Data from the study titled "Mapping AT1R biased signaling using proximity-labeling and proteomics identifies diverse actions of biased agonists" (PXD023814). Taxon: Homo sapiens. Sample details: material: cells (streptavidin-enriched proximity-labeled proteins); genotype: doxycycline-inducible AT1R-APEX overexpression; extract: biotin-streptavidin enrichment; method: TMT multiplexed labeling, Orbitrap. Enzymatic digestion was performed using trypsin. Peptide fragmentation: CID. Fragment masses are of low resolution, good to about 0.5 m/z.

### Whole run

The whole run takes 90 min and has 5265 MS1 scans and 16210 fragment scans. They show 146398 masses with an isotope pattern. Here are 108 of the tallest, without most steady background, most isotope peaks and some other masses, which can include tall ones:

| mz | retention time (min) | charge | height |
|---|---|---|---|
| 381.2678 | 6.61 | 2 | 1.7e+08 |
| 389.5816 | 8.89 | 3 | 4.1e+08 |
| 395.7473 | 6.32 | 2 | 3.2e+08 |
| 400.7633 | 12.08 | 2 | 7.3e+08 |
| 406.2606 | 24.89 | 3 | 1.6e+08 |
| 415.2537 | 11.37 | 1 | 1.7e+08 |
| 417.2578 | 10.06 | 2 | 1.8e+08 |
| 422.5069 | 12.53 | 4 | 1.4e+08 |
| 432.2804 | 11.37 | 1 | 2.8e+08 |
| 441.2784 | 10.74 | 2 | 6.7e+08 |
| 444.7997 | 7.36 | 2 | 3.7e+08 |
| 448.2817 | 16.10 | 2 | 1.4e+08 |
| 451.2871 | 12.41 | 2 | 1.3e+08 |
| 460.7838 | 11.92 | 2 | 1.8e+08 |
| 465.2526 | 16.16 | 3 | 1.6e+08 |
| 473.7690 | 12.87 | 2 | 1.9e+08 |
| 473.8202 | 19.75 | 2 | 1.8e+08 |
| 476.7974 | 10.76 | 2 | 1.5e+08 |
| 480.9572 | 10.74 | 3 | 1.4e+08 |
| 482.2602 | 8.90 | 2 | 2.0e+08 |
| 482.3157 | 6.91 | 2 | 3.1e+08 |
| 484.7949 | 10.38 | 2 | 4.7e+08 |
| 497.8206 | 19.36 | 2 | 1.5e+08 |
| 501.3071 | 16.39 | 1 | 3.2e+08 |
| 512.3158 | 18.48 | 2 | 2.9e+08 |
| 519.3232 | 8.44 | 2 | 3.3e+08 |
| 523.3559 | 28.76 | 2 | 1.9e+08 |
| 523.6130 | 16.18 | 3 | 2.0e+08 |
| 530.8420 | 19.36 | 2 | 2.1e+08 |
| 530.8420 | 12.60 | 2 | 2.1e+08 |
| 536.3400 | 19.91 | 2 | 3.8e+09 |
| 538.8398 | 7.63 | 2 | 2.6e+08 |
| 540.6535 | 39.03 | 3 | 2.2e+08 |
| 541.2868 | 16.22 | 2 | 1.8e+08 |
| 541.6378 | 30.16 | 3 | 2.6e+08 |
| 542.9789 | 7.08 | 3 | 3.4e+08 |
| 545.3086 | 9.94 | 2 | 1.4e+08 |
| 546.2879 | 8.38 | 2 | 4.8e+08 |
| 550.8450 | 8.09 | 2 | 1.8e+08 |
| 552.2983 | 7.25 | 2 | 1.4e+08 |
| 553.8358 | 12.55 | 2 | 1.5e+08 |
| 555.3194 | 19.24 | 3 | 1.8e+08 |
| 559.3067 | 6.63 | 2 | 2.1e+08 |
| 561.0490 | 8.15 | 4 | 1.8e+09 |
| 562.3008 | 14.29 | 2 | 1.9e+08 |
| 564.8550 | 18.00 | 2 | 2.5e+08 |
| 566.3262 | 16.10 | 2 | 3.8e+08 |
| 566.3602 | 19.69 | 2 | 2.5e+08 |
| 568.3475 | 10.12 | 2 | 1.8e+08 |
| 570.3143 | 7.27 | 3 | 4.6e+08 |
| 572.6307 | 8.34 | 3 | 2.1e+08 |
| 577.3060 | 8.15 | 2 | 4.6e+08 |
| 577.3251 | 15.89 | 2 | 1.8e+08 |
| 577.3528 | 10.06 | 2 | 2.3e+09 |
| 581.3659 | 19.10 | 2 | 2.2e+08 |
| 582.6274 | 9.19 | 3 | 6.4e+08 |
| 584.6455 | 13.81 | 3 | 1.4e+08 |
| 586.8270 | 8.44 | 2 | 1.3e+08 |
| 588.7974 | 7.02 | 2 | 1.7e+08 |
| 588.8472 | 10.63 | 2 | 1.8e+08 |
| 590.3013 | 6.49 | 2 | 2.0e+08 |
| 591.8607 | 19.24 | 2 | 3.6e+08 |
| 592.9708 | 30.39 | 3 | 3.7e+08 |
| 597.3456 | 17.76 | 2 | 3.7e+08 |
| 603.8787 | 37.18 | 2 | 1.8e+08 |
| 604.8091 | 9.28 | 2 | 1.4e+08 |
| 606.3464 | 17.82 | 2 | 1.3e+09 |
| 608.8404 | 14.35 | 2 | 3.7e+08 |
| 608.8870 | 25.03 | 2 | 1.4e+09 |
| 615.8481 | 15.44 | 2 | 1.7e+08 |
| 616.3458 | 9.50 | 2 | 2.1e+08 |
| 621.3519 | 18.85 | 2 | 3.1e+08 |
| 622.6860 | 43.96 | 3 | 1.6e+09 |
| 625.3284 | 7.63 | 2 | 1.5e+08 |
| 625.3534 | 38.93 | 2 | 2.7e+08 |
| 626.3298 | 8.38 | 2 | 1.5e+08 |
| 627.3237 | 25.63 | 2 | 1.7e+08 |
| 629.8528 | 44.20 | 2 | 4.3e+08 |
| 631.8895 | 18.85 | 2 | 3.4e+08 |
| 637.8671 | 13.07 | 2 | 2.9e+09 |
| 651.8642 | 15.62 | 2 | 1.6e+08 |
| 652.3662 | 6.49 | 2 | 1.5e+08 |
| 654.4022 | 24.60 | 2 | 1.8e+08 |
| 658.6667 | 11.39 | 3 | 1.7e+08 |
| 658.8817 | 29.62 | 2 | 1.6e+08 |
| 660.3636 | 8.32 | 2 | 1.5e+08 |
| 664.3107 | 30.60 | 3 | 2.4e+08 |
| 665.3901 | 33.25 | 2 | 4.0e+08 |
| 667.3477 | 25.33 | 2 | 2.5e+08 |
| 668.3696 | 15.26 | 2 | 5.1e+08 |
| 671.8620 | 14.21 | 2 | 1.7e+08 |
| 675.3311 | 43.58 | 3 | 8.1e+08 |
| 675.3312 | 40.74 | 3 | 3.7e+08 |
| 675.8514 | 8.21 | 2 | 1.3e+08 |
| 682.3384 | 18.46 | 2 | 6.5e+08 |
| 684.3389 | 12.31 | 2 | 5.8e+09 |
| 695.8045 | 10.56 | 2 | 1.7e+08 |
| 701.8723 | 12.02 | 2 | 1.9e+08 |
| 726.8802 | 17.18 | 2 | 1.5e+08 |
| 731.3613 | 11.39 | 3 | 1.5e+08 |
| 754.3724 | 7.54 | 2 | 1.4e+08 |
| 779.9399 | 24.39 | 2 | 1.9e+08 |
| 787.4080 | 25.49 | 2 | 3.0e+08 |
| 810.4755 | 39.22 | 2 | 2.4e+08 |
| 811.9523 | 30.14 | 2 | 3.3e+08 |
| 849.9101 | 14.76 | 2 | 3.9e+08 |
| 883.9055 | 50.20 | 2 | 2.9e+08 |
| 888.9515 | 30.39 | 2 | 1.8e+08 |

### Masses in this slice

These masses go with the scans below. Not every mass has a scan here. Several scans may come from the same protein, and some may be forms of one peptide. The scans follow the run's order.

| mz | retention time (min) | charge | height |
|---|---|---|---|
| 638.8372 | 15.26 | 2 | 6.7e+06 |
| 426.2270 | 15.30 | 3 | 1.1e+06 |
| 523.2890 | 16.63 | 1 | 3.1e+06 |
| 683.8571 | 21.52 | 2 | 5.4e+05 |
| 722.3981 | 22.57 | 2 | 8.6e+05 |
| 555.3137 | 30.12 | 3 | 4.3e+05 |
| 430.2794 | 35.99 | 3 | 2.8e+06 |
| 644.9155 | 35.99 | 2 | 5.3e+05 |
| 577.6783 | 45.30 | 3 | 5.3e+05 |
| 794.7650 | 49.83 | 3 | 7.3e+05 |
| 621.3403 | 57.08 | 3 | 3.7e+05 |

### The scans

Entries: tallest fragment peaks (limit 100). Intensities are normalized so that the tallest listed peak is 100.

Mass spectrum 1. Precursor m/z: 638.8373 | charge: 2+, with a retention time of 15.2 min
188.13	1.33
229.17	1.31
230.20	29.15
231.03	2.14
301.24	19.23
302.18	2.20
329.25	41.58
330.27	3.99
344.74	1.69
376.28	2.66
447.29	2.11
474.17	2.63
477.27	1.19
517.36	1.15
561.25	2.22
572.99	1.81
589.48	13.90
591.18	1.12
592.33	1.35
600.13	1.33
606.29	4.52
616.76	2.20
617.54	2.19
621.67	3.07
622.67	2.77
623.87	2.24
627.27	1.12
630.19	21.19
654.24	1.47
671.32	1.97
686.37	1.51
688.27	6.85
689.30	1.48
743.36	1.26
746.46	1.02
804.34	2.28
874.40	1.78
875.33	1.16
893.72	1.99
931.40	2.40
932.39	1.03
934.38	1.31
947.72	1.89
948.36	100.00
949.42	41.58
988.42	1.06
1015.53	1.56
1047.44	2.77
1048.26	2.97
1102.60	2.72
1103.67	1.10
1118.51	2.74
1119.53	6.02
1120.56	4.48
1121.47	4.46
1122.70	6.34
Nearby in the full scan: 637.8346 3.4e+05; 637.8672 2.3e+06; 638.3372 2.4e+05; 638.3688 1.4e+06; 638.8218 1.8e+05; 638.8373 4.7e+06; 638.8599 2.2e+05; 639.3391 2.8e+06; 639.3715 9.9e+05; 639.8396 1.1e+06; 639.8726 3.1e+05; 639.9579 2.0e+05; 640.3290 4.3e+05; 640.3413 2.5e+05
Assignment: [TMT6plex]-VPYPGMNNR
Conf.: 0.99
Protein: Tyrosine-protein kinase Fyn (FYN, P06241)
Labelled peaks: 688.27 -> y6, 948.36 -> y8, 329.25 -> b1, 589.48 -> b3, 1102.60 -> b8, 931.40 -> y8-NH3, 301.24 -> a1, 561.25 -> a3, 630.19 -> precursor-H2O(2+), 689.30 -> y6+i, 932.39 -> y8-NH3+i, 949.42 -> y8+i, 1103.67 -> b8+i

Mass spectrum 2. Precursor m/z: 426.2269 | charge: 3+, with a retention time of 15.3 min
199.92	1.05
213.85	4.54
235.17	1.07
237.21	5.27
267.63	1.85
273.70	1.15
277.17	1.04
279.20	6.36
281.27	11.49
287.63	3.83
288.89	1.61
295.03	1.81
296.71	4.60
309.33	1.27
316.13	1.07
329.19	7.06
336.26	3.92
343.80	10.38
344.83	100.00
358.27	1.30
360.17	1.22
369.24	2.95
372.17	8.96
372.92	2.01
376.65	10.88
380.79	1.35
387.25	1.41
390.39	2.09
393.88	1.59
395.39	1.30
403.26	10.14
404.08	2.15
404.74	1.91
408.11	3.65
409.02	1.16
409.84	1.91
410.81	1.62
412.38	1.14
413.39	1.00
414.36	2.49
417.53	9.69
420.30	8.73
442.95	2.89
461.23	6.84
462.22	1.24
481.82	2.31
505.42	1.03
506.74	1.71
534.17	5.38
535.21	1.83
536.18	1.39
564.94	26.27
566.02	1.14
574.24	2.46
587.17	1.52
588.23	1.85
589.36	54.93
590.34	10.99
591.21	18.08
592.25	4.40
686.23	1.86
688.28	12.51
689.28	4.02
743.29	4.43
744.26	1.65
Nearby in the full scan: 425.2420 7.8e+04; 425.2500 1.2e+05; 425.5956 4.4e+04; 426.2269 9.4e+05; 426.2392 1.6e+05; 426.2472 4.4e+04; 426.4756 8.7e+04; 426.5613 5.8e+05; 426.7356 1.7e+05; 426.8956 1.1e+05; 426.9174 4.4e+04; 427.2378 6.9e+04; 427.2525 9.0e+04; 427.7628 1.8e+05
The same neutral mass as scan 1, in a different charge state and at about the same time. The peaks in common include that scan's b1, b3 and y6.
Assignment: [TMT6plex]-VPYPGMNNR
Conf.: 0.99
Protein: Tyrosine-protein kinase Fyn (FYN, P06241)
Labelled peaks: 403.26 -> y3, 534.17 -> y4, 591.21 -> y5, 688.28 -> y6, 344.83 -> y6(2+), 329.19 -> b1, 589.36 -> b3, 343.80 -> b4(2+), 743.29 -> b5, 372.17 -> b5(2+), 574.24 -> y5-NH3, 420.30 -> precursor-H2O(3+), 404.08 -> y3+i, 535.21 -> y4+i, 590.34 -> b3+i, 592.25 -> y5+i, 689.28 -> y6+i, 744.26 -> b5+i

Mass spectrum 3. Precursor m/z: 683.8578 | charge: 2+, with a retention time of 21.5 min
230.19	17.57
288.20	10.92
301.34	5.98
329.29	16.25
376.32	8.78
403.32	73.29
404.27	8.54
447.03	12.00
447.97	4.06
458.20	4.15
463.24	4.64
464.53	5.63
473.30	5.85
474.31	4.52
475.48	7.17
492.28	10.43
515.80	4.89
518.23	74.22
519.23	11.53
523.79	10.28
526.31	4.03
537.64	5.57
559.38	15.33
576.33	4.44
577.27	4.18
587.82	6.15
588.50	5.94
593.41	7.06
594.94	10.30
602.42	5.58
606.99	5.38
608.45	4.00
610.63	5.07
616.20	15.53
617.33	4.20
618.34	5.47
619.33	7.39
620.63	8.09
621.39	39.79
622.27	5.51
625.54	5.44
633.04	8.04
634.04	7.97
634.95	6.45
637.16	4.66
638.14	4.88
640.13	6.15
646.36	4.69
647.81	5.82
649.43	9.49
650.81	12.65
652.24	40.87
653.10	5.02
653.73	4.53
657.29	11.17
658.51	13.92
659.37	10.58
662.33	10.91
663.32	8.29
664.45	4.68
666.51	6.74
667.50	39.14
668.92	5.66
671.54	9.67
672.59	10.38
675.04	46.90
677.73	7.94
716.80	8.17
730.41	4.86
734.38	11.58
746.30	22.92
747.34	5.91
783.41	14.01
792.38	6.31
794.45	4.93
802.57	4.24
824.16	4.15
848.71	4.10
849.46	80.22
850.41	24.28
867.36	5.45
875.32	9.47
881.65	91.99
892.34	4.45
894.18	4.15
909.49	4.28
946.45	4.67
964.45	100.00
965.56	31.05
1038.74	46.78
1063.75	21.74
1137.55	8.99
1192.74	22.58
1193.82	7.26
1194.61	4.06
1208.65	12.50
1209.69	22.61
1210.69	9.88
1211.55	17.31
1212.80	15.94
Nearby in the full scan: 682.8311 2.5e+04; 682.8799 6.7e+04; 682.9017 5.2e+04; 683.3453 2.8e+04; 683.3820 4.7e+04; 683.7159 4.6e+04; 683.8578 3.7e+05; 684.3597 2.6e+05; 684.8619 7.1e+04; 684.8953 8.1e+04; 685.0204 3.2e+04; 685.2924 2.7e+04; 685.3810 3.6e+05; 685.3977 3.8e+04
Assignment: [TMT6plex]-VYEIDDVER
Conf.: 0.99
Protein: Kinesin-like protein KIF26B (KIF26B, Q2KJY2) (or a close relative)
Labelled peaks: 403.32 -> y3, 518.23 -> y4, 746.30 -> y6, 875.32 -> y7, 1038.74 -> y8, 329.29 -> b1, 492.28 -> b2, 621.39 -> b3, 734.38 -> b4, 849.46 -> b5, 964.45 -> b6, 1063.75 -> b7, 1192.74 -> b8, 946.45 -> b6-H2O, 301.34 -> a1, 593.41 -> a3, 675.04 -> precursor-H2O(2+), 404.27 -> y3+i, 519.23 -> y4+i, 622.27 -> b3+i, 747.34 -> y6+i, 850.41 -> b5+i, 965.56 -> b6+i, 1193.82 -> b8+i

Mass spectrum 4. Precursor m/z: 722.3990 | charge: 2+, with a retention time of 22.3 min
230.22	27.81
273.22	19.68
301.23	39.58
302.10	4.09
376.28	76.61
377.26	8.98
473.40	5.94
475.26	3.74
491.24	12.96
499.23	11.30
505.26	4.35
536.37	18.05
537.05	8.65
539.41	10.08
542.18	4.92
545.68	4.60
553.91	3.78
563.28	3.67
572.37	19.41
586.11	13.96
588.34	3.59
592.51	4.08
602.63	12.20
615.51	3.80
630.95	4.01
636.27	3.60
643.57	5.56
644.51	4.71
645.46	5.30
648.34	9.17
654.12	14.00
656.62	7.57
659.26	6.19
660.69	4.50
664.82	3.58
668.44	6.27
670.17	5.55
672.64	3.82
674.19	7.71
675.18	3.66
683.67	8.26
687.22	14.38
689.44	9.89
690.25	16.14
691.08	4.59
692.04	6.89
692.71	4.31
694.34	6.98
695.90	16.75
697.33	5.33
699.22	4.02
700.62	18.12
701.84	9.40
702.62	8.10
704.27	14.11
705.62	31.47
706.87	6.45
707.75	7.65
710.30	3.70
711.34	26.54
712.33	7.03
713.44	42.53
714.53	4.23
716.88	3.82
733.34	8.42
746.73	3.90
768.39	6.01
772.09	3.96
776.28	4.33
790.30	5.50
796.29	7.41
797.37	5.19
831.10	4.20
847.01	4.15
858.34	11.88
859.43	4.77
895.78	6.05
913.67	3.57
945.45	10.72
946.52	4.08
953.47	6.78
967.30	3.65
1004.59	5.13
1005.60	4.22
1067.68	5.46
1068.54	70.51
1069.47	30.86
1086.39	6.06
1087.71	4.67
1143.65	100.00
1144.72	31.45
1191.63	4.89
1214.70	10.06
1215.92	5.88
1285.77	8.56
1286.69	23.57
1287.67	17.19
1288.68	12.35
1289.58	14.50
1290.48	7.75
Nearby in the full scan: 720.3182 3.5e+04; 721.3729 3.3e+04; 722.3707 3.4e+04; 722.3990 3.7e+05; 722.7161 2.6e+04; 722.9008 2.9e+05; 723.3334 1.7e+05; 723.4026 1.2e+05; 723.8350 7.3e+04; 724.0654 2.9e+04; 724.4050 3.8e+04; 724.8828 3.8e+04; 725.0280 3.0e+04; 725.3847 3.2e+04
Assignment: [TMT6plex]-APTSFGYDK[TMT6plex]
Conf.: 0.99
Protein: Interferon gamma receptor 1 (IFNGR1, P15260)
Labelled peaks: 376.28 -> y1, 491.24 -> y2, 711.34 -> y4, 858.34 -> y5, 945.45 -> y6, 1143.65 -> y8, 572.37 -> y8(2+), 301.23 -> b1, 499.23 -> b3, 733.34 -> b5, 953.47 -> b7, 1068.54 -> b8, 694.34 -> y4-NH3, 273.22 -> a1, 713.44 -> precursor-H2O(2+), 377.26 -> y1+i, 712.33 -> y4+i, 859.43 -> y5+i, 946.52 -> y6+i, 1069.47 -> b8+i, 1144.72 -> y8+i

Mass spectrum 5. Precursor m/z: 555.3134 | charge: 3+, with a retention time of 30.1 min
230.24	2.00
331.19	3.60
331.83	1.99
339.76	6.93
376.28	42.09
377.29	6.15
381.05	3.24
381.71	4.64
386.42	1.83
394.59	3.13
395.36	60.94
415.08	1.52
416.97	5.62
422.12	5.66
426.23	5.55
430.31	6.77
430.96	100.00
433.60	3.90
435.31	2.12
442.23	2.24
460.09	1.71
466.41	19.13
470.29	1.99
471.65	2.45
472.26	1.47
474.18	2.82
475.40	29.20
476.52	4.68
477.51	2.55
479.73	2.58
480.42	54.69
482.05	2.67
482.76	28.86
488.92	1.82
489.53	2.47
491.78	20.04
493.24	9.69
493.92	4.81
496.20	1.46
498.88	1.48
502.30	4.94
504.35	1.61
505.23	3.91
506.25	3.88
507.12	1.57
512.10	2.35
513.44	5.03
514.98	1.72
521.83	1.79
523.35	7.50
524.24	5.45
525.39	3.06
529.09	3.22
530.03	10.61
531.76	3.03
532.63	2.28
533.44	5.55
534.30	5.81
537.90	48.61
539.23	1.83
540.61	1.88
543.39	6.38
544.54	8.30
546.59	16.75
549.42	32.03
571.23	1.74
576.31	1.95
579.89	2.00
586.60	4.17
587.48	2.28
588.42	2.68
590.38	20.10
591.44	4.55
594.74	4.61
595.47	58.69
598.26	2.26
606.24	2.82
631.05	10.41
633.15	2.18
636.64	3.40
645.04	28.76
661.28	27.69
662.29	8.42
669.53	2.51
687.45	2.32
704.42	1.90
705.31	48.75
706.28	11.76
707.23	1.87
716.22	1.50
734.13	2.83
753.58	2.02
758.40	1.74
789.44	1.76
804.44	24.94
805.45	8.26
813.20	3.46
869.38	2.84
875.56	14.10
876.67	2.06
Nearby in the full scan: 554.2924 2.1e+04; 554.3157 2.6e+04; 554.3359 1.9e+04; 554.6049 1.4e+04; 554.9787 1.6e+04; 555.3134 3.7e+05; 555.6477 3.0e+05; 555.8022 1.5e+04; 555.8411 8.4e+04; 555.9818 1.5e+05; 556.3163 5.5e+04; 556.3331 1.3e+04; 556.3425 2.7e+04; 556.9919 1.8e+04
Assignment: [TMT6plex]-FFHQAVDDVK[TMT6plex]
Conf.: 0.99
Protein: Sorting nexin-27 (SNX27, Q96L92)
Labelled peaks: 376.28 -> y1, 475.40 -> y2, 590.38 -> y3, 705.31 -> y4, 804.44 -> y5, 875.56 -> y6, 661.28 -> b3, 395.36 -> b4(2+), 430.96 -> b5(2+), 480.42 -> b6(2+), 537.90 -> b7(2+), 595.47 -> b8(2+), 645.04 -> b9(2+), 493.24 -> y7-H2O(2+), 549.42 -> precursor-H2O(3+), 476.52 -> y2+i, 591.44 -> y3+i, 662.29 -> b3+i, 706.28 -> y4+i, 805.45 -> y5+i, 876.67 -> y6+i

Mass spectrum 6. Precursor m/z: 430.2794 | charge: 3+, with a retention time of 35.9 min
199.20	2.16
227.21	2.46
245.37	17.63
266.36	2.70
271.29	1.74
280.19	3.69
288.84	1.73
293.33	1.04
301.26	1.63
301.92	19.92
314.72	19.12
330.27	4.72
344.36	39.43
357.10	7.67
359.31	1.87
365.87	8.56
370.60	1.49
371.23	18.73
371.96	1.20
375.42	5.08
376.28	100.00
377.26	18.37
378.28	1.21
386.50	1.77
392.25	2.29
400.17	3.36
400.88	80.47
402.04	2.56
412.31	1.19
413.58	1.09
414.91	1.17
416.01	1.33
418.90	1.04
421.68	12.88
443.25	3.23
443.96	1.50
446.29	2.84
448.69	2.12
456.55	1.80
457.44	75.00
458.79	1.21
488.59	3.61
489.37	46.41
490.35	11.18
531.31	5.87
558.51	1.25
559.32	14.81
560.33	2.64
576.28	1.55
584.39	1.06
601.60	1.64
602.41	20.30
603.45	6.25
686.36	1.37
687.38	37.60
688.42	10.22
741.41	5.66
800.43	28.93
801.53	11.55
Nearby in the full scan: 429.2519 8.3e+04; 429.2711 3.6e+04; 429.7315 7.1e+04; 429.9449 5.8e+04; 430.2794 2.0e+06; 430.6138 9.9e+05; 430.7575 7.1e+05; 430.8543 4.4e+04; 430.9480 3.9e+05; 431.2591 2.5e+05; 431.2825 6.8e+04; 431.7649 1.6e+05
Assignment: [TMT6plex]-ESLQLIK[TMT6plex]
Conf.: 0.85
Also possible: [TMT6plex]-ITDQLLK[TMT6plex] - 0.15
More than one peptide fits the precursor and some of the fragments.
Protein: Tyrosine-protein kinase Fyn (FYN, P06241)
Labelled peaks for the leading candidate: 376.28 -> y1, 489.37 -> y2, 245.37 -> y2(2+), 602.41 -> y3, 301.92 -> y3(2+), 365.87 -> y4(2+), 446.29 -> b2, 559.32 -> b3, 687.38 -> b4, 344.36 -> b4(2+), 800.43 -> b5, 400.88 -> b5(2+), 457.44 -> b6(2+), 531.31 -> a3, 377.26 -> y1+i, 490.35 -> y2+i, 560.33 -> b3+i, 603.45 -> y3+i, 688.42 -> b4+i, 801.53 -> b5+i

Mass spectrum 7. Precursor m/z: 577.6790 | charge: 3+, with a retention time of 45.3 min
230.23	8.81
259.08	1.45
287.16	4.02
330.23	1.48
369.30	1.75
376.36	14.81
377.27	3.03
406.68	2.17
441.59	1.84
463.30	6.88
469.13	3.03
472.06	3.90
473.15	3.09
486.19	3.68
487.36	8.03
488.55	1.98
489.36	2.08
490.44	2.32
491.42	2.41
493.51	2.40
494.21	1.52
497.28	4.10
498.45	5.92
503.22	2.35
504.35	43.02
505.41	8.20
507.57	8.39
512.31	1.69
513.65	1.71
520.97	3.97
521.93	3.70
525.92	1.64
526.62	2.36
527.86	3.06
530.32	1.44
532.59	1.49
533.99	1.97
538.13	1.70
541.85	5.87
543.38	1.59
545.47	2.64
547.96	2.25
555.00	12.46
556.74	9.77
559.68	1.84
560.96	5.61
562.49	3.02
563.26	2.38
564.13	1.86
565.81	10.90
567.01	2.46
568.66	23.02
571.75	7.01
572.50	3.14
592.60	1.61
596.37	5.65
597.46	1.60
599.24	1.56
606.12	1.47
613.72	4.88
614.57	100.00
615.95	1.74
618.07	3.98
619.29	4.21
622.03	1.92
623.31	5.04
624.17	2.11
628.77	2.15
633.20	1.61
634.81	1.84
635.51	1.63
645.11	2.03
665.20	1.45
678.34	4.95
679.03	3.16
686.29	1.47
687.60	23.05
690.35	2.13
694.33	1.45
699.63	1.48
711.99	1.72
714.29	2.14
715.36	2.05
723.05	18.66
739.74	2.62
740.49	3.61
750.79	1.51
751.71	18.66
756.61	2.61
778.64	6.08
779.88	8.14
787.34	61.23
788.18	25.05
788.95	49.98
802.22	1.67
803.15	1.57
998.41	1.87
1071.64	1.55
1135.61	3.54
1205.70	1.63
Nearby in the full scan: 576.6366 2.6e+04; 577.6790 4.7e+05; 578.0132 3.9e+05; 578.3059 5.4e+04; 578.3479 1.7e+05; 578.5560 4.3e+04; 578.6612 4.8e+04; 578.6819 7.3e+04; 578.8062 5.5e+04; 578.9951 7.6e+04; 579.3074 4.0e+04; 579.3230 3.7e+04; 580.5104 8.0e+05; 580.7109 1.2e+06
Assignment: [TMT6plex]-GPIVPLNVADQK[TMT6plex] plus a sodium ion in place of a proton (+21.982 Da), site not determined
Conf.: 0.90
Protein: Solute carrier family 12 member 2 (SLC12A2, P55011)
Labelled peaks: 376.36 -> y1, 504.35 -> y2, 463.30 -> y6(2+), 1135.61 -> y8, 568.66 -> y8(2+), 618.07 -> y9(2+), 723.05 -> y11(2+), 287.16 -> b1, 497.28 -> b3, 596.37 -> b4, 614.57 -> b10(2+), 487.36 -> y2-NH3, 623.31 -> y3-H2O, 377.27 -> y1+i, 488.55 -> y2-NH3+i, 505.41 -> y2+i, 597.46 -> b4+i, 624.17 -> y3-H2O+i

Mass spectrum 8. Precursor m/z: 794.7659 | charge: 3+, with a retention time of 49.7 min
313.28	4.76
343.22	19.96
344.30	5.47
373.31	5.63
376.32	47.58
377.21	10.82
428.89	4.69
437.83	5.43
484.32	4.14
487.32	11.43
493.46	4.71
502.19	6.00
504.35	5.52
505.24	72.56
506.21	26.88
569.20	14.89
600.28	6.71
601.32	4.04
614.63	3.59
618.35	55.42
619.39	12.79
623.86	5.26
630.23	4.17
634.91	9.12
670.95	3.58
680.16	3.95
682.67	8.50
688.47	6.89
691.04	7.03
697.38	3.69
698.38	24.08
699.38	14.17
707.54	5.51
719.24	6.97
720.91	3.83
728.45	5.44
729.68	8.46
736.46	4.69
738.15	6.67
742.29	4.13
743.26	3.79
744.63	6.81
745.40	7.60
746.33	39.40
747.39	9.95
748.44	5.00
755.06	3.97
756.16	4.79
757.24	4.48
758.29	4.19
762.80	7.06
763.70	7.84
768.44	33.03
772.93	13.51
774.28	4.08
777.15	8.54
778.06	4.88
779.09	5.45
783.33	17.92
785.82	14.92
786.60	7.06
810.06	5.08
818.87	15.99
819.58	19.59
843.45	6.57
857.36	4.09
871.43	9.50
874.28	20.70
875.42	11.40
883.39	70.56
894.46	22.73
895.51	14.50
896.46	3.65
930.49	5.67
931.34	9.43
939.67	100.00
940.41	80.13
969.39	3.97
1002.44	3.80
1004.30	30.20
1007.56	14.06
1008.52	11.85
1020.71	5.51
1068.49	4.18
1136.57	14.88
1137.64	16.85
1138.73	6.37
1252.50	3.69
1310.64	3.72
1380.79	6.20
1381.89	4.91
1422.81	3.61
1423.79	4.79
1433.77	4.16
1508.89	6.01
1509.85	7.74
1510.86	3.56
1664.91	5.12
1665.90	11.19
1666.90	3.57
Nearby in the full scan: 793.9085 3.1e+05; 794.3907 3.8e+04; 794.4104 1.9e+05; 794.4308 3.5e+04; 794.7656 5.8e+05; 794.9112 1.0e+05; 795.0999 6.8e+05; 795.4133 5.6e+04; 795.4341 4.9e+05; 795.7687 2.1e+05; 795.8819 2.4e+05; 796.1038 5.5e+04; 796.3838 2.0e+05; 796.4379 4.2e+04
Assignment: [TMT6plex]-LPEEPVLEDEQQQLEK[TMT6plex]
Conf.: 0.99
Protein: Intersectin-1 (ITSN1, Q15811)
Labelled peaks: 376.32 -> y1, 505.24 -> y2, 618.35 -> y3, 746.33 -> y4, 437.83 -> y5(2+), 1002.44 -> y6, 623.86 -> y8(2+), 688.47 -> y9(2+), 1020.71 -> y15(2+), 343.22 -> b1, 698.38 -> b4, 894.46 -> b6, 1007.56 -> b7, 1136.57 -> b8, 1380.79 -> b10, 818.87 -> b12(2+), 883.39 -> b13(2+), 939.67 -> b14(2+), 1004.30 -> b15(2+), 487.32 -> y2-H2O, 728.45 -> y4-H2O, 930.49 -> b14-H2O(2+), 569.20 -> b3 or b8(2+), 785.82 -> y11-NH3(2+) or y11-H2O(2+), 377.21 -> y1+i, 506.21 -> y2+i, 619.39 -> y3+i, 699.38 -> b4+i, 747.39 -> y4+i, 895.51 -> b6+i, 1381.89 -> b10+i

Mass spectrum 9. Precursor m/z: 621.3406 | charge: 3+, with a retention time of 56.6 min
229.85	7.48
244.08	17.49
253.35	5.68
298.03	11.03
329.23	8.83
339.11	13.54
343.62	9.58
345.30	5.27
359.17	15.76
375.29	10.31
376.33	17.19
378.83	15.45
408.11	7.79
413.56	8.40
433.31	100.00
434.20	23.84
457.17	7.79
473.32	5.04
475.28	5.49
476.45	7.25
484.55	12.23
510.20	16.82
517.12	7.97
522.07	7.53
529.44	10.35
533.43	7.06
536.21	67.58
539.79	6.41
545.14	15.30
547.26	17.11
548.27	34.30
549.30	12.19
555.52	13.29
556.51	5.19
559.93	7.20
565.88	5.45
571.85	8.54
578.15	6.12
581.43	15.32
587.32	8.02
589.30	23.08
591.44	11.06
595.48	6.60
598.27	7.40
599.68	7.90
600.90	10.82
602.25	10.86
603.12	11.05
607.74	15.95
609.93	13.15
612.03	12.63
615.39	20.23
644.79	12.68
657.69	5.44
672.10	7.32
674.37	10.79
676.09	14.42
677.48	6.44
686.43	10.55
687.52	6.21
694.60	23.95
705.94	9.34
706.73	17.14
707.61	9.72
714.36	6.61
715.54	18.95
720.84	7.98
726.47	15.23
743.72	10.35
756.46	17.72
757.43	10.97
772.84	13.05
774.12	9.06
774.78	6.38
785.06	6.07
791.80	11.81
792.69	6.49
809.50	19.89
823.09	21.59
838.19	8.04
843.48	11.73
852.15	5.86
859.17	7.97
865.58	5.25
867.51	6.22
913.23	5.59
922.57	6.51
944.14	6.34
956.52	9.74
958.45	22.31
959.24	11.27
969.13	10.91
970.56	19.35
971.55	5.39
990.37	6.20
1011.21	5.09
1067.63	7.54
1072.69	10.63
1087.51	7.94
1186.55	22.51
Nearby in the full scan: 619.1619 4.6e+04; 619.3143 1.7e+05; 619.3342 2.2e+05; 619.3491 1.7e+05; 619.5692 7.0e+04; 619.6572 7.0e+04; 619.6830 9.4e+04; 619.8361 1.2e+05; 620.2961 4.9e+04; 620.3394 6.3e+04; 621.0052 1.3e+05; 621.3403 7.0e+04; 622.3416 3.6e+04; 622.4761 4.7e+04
Assignment: [TMT6plex]-IWNLSDIDQDGK[TMT6plex]
Conf.: 0.99
Protein: Intersectin-1 (ITSN1, Q15811)
Labelled peaks: 376.33 -> y1, 433.31 -> y2, 548.27 -> y3, 510.20 -> y7(2+), 529.44 -> b2, 756.46 -> b4, 843.48 -> b5, 958.45 -> b6, 536.21 -> b7(2+), 1186.55 -> b8, 715.54 -> b10(2+), 434.20 -> y2+i, 549.30 -> y3+i, 757.43 -> b4+i

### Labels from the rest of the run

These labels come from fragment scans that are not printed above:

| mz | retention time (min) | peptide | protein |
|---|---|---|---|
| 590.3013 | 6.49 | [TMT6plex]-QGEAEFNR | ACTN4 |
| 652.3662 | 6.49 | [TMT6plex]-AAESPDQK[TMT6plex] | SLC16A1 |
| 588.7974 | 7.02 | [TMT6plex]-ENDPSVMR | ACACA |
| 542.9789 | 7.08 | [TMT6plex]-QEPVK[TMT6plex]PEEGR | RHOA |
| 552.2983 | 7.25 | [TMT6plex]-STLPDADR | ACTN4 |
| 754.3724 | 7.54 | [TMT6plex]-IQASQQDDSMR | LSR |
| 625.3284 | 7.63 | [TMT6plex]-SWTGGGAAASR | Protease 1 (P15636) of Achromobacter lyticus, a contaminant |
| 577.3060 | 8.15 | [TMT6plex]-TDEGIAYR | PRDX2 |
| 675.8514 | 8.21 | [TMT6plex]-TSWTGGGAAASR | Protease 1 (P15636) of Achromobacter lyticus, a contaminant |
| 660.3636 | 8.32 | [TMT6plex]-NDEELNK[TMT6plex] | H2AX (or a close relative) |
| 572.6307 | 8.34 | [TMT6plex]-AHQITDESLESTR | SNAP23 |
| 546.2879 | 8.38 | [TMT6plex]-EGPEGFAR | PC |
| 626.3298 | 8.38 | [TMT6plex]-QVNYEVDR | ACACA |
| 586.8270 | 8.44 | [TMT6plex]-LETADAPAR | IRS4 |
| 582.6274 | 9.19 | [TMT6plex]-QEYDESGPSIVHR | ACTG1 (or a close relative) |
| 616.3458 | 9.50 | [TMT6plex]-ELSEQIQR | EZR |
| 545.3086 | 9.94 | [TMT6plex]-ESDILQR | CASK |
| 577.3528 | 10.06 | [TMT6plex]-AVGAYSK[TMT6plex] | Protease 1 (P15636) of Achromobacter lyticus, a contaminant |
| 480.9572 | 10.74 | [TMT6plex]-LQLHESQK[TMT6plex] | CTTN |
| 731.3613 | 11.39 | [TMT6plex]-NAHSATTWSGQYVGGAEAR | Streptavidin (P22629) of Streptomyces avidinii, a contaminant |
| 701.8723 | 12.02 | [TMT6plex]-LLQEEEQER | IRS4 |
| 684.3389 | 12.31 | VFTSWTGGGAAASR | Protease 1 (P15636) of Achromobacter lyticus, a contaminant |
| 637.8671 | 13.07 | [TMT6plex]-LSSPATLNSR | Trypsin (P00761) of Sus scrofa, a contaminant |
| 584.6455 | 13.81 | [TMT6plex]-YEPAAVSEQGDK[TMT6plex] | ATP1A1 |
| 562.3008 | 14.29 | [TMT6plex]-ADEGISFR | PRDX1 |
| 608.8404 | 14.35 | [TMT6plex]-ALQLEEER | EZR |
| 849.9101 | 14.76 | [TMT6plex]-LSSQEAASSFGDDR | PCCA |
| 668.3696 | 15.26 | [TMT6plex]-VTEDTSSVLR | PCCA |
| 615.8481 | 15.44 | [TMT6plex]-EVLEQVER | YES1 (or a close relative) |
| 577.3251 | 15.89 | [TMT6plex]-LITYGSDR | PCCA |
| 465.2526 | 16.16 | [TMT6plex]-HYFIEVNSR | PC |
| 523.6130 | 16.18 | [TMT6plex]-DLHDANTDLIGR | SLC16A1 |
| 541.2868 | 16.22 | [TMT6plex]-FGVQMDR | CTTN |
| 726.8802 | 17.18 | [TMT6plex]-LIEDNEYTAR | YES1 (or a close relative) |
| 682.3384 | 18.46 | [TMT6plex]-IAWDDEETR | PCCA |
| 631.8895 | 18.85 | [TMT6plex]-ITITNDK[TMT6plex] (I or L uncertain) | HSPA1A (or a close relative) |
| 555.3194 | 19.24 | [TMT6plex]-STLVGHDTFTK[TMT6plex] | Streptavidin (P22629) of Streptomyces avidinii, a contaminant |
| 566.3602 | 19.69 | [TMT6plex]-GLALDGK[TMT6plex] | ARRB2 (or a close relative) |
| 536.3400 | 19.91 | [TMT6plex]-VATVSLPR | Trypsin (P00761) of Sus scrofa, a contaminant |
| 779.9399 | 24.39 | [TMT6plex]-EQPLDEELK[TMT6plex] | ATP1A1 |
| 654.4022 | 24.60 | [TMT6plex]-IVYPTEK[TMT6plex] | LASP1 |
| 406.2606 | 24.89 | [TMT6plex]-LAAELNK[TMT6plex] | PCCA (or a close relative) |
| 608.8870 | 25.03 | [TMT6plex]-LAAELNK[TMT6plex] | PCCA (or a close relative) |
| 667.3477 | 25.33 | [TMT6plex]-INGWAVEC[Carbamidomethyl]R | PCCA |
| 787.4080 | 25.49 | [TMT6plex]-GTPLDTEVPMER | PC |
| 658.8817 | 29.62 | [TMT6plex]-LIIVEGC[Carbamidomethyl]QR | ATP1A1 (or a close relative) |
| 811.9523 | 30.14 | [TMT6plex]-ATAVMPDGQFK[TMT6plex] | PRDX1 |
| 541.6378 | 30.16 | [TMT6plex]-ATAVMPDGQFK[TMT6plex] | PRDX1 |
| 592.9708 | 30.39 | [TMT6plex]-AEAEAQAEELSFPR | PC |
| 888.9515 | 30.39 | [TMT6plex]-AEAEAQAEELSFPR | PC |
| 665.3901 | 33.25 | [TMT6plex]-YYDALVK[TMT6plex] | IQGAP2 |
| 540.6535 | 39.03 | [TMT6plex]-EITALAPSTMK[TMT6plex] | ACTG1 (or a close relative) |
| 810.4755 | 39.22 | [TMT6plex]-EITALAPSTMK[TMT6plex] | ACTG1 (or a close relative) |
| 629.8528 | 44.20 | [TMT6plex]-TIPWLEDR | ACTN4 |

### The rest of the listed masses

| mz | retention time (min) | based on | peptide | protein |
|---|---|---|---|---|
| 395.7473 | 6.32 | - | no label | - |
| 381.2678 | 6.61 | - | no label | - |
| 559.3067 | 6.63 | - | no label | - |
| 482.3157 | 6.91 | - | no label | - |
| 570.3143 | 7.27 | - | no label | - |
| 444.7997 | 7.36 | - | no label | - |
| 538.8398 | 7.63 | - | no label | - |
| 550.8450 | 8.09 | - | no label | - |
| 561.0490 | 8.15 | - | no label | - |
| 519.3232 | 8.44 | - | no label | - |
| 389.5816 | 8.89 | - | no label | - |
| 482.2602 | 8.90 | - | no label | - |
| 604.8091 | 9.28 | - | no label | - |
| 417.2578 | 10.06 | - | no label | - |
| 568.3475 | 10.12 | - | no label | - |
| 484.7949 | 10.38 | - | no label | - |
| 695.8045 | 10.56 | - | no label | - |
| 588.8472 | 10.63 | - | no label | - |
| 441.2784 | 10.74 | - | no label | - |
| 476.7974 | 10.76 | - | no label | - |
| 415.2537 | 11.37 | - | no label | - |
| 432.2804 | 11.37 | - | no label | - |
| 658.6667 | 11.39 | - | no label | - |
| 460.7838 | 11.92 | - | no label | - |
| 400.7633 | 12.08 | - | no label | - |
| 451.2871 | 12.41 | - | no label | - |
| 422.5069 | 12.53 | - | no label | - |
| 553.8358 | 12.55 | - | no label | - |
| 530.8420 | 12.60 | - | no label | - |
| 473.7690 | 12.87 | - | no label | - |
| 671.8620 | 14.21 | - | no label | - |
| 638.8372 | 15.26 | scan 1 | [TMT6plex]-VPYPGMNNR | FYN |
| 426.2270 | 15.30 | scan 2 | [TMT6plex]-VPYPGMNNR | FYN |
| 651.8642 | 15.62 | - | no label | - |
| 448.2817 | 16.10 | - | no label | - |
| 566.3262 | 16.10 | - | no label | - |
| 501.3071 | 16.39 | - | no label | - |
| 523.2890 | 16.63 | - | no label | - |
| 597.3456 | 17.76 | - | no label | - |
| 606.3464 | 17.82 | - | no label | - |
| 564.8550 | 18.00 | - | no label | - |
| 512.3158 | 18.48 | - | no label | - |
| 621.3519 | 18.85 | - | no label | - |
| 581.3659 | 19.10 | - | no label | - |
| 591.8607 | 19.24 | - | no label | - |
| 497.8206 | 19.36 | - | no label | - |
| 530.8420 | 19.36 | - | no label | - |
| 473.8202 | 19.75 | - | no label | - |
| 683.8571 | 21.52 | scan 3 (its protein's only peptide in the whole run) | [TMT6plex]-VYEIDDVER | KIF26B (or a close relative) (rests on one peptide) |
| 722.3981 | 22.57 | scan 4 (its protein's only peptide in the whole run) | [TMT6plex]-APTSFGYDK[TMT6plex] | IFNGR1 (rests on one peptide) |
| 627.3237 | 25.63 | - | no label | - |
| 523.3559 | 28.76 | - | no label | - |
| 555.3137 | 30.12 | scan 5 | [TMT6plex]-FFHQAVDDVK[TMT6plex] | SNX27 |
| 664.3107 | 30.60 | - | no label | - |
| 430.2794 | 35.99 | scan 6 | [TMT6plex]-ESLQLIK[TMT6plex] | FYN |
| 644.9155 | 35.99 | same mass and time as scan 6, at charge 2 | [TMT6plex]-ESLQLIK[TMT6plex] | FYN |
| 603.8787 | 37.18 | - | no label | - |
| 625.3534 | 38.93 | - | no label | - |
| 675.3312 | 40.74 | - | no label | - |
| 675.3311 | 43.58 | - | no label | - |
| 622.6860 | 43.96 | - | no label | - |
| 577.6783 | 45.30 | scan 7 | [TMT6plex]-GPIVPLNVADQK[TMT6plex] with a sodium ion in place of a proton (+21.982 Da) (unlocalised) | SLC12A2 |
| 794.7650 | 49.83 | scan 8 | [TMT6plex]-LPEEPVLEDEQQQLEK[TMT6plex] | ITSN1 |
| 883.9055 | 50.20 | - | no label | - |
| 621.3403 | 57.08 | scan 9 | [TMT6plex]-IWNLSDIDQDGK[TMT6plex] | ITSN1 |

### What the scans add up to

- Scans 1, 2 and 6: 2 peptides of Tyrosine-protein kinase Fyn (FYN, P06241). These scans cover residues 269-275 and 465-473 of its 537 residues.
- Scans 8 and 9: 2 peptides of Intersectin-1 (ITSN1, Q15811). These scans cover residues 262-273 and 329-344 of its 1721 residues.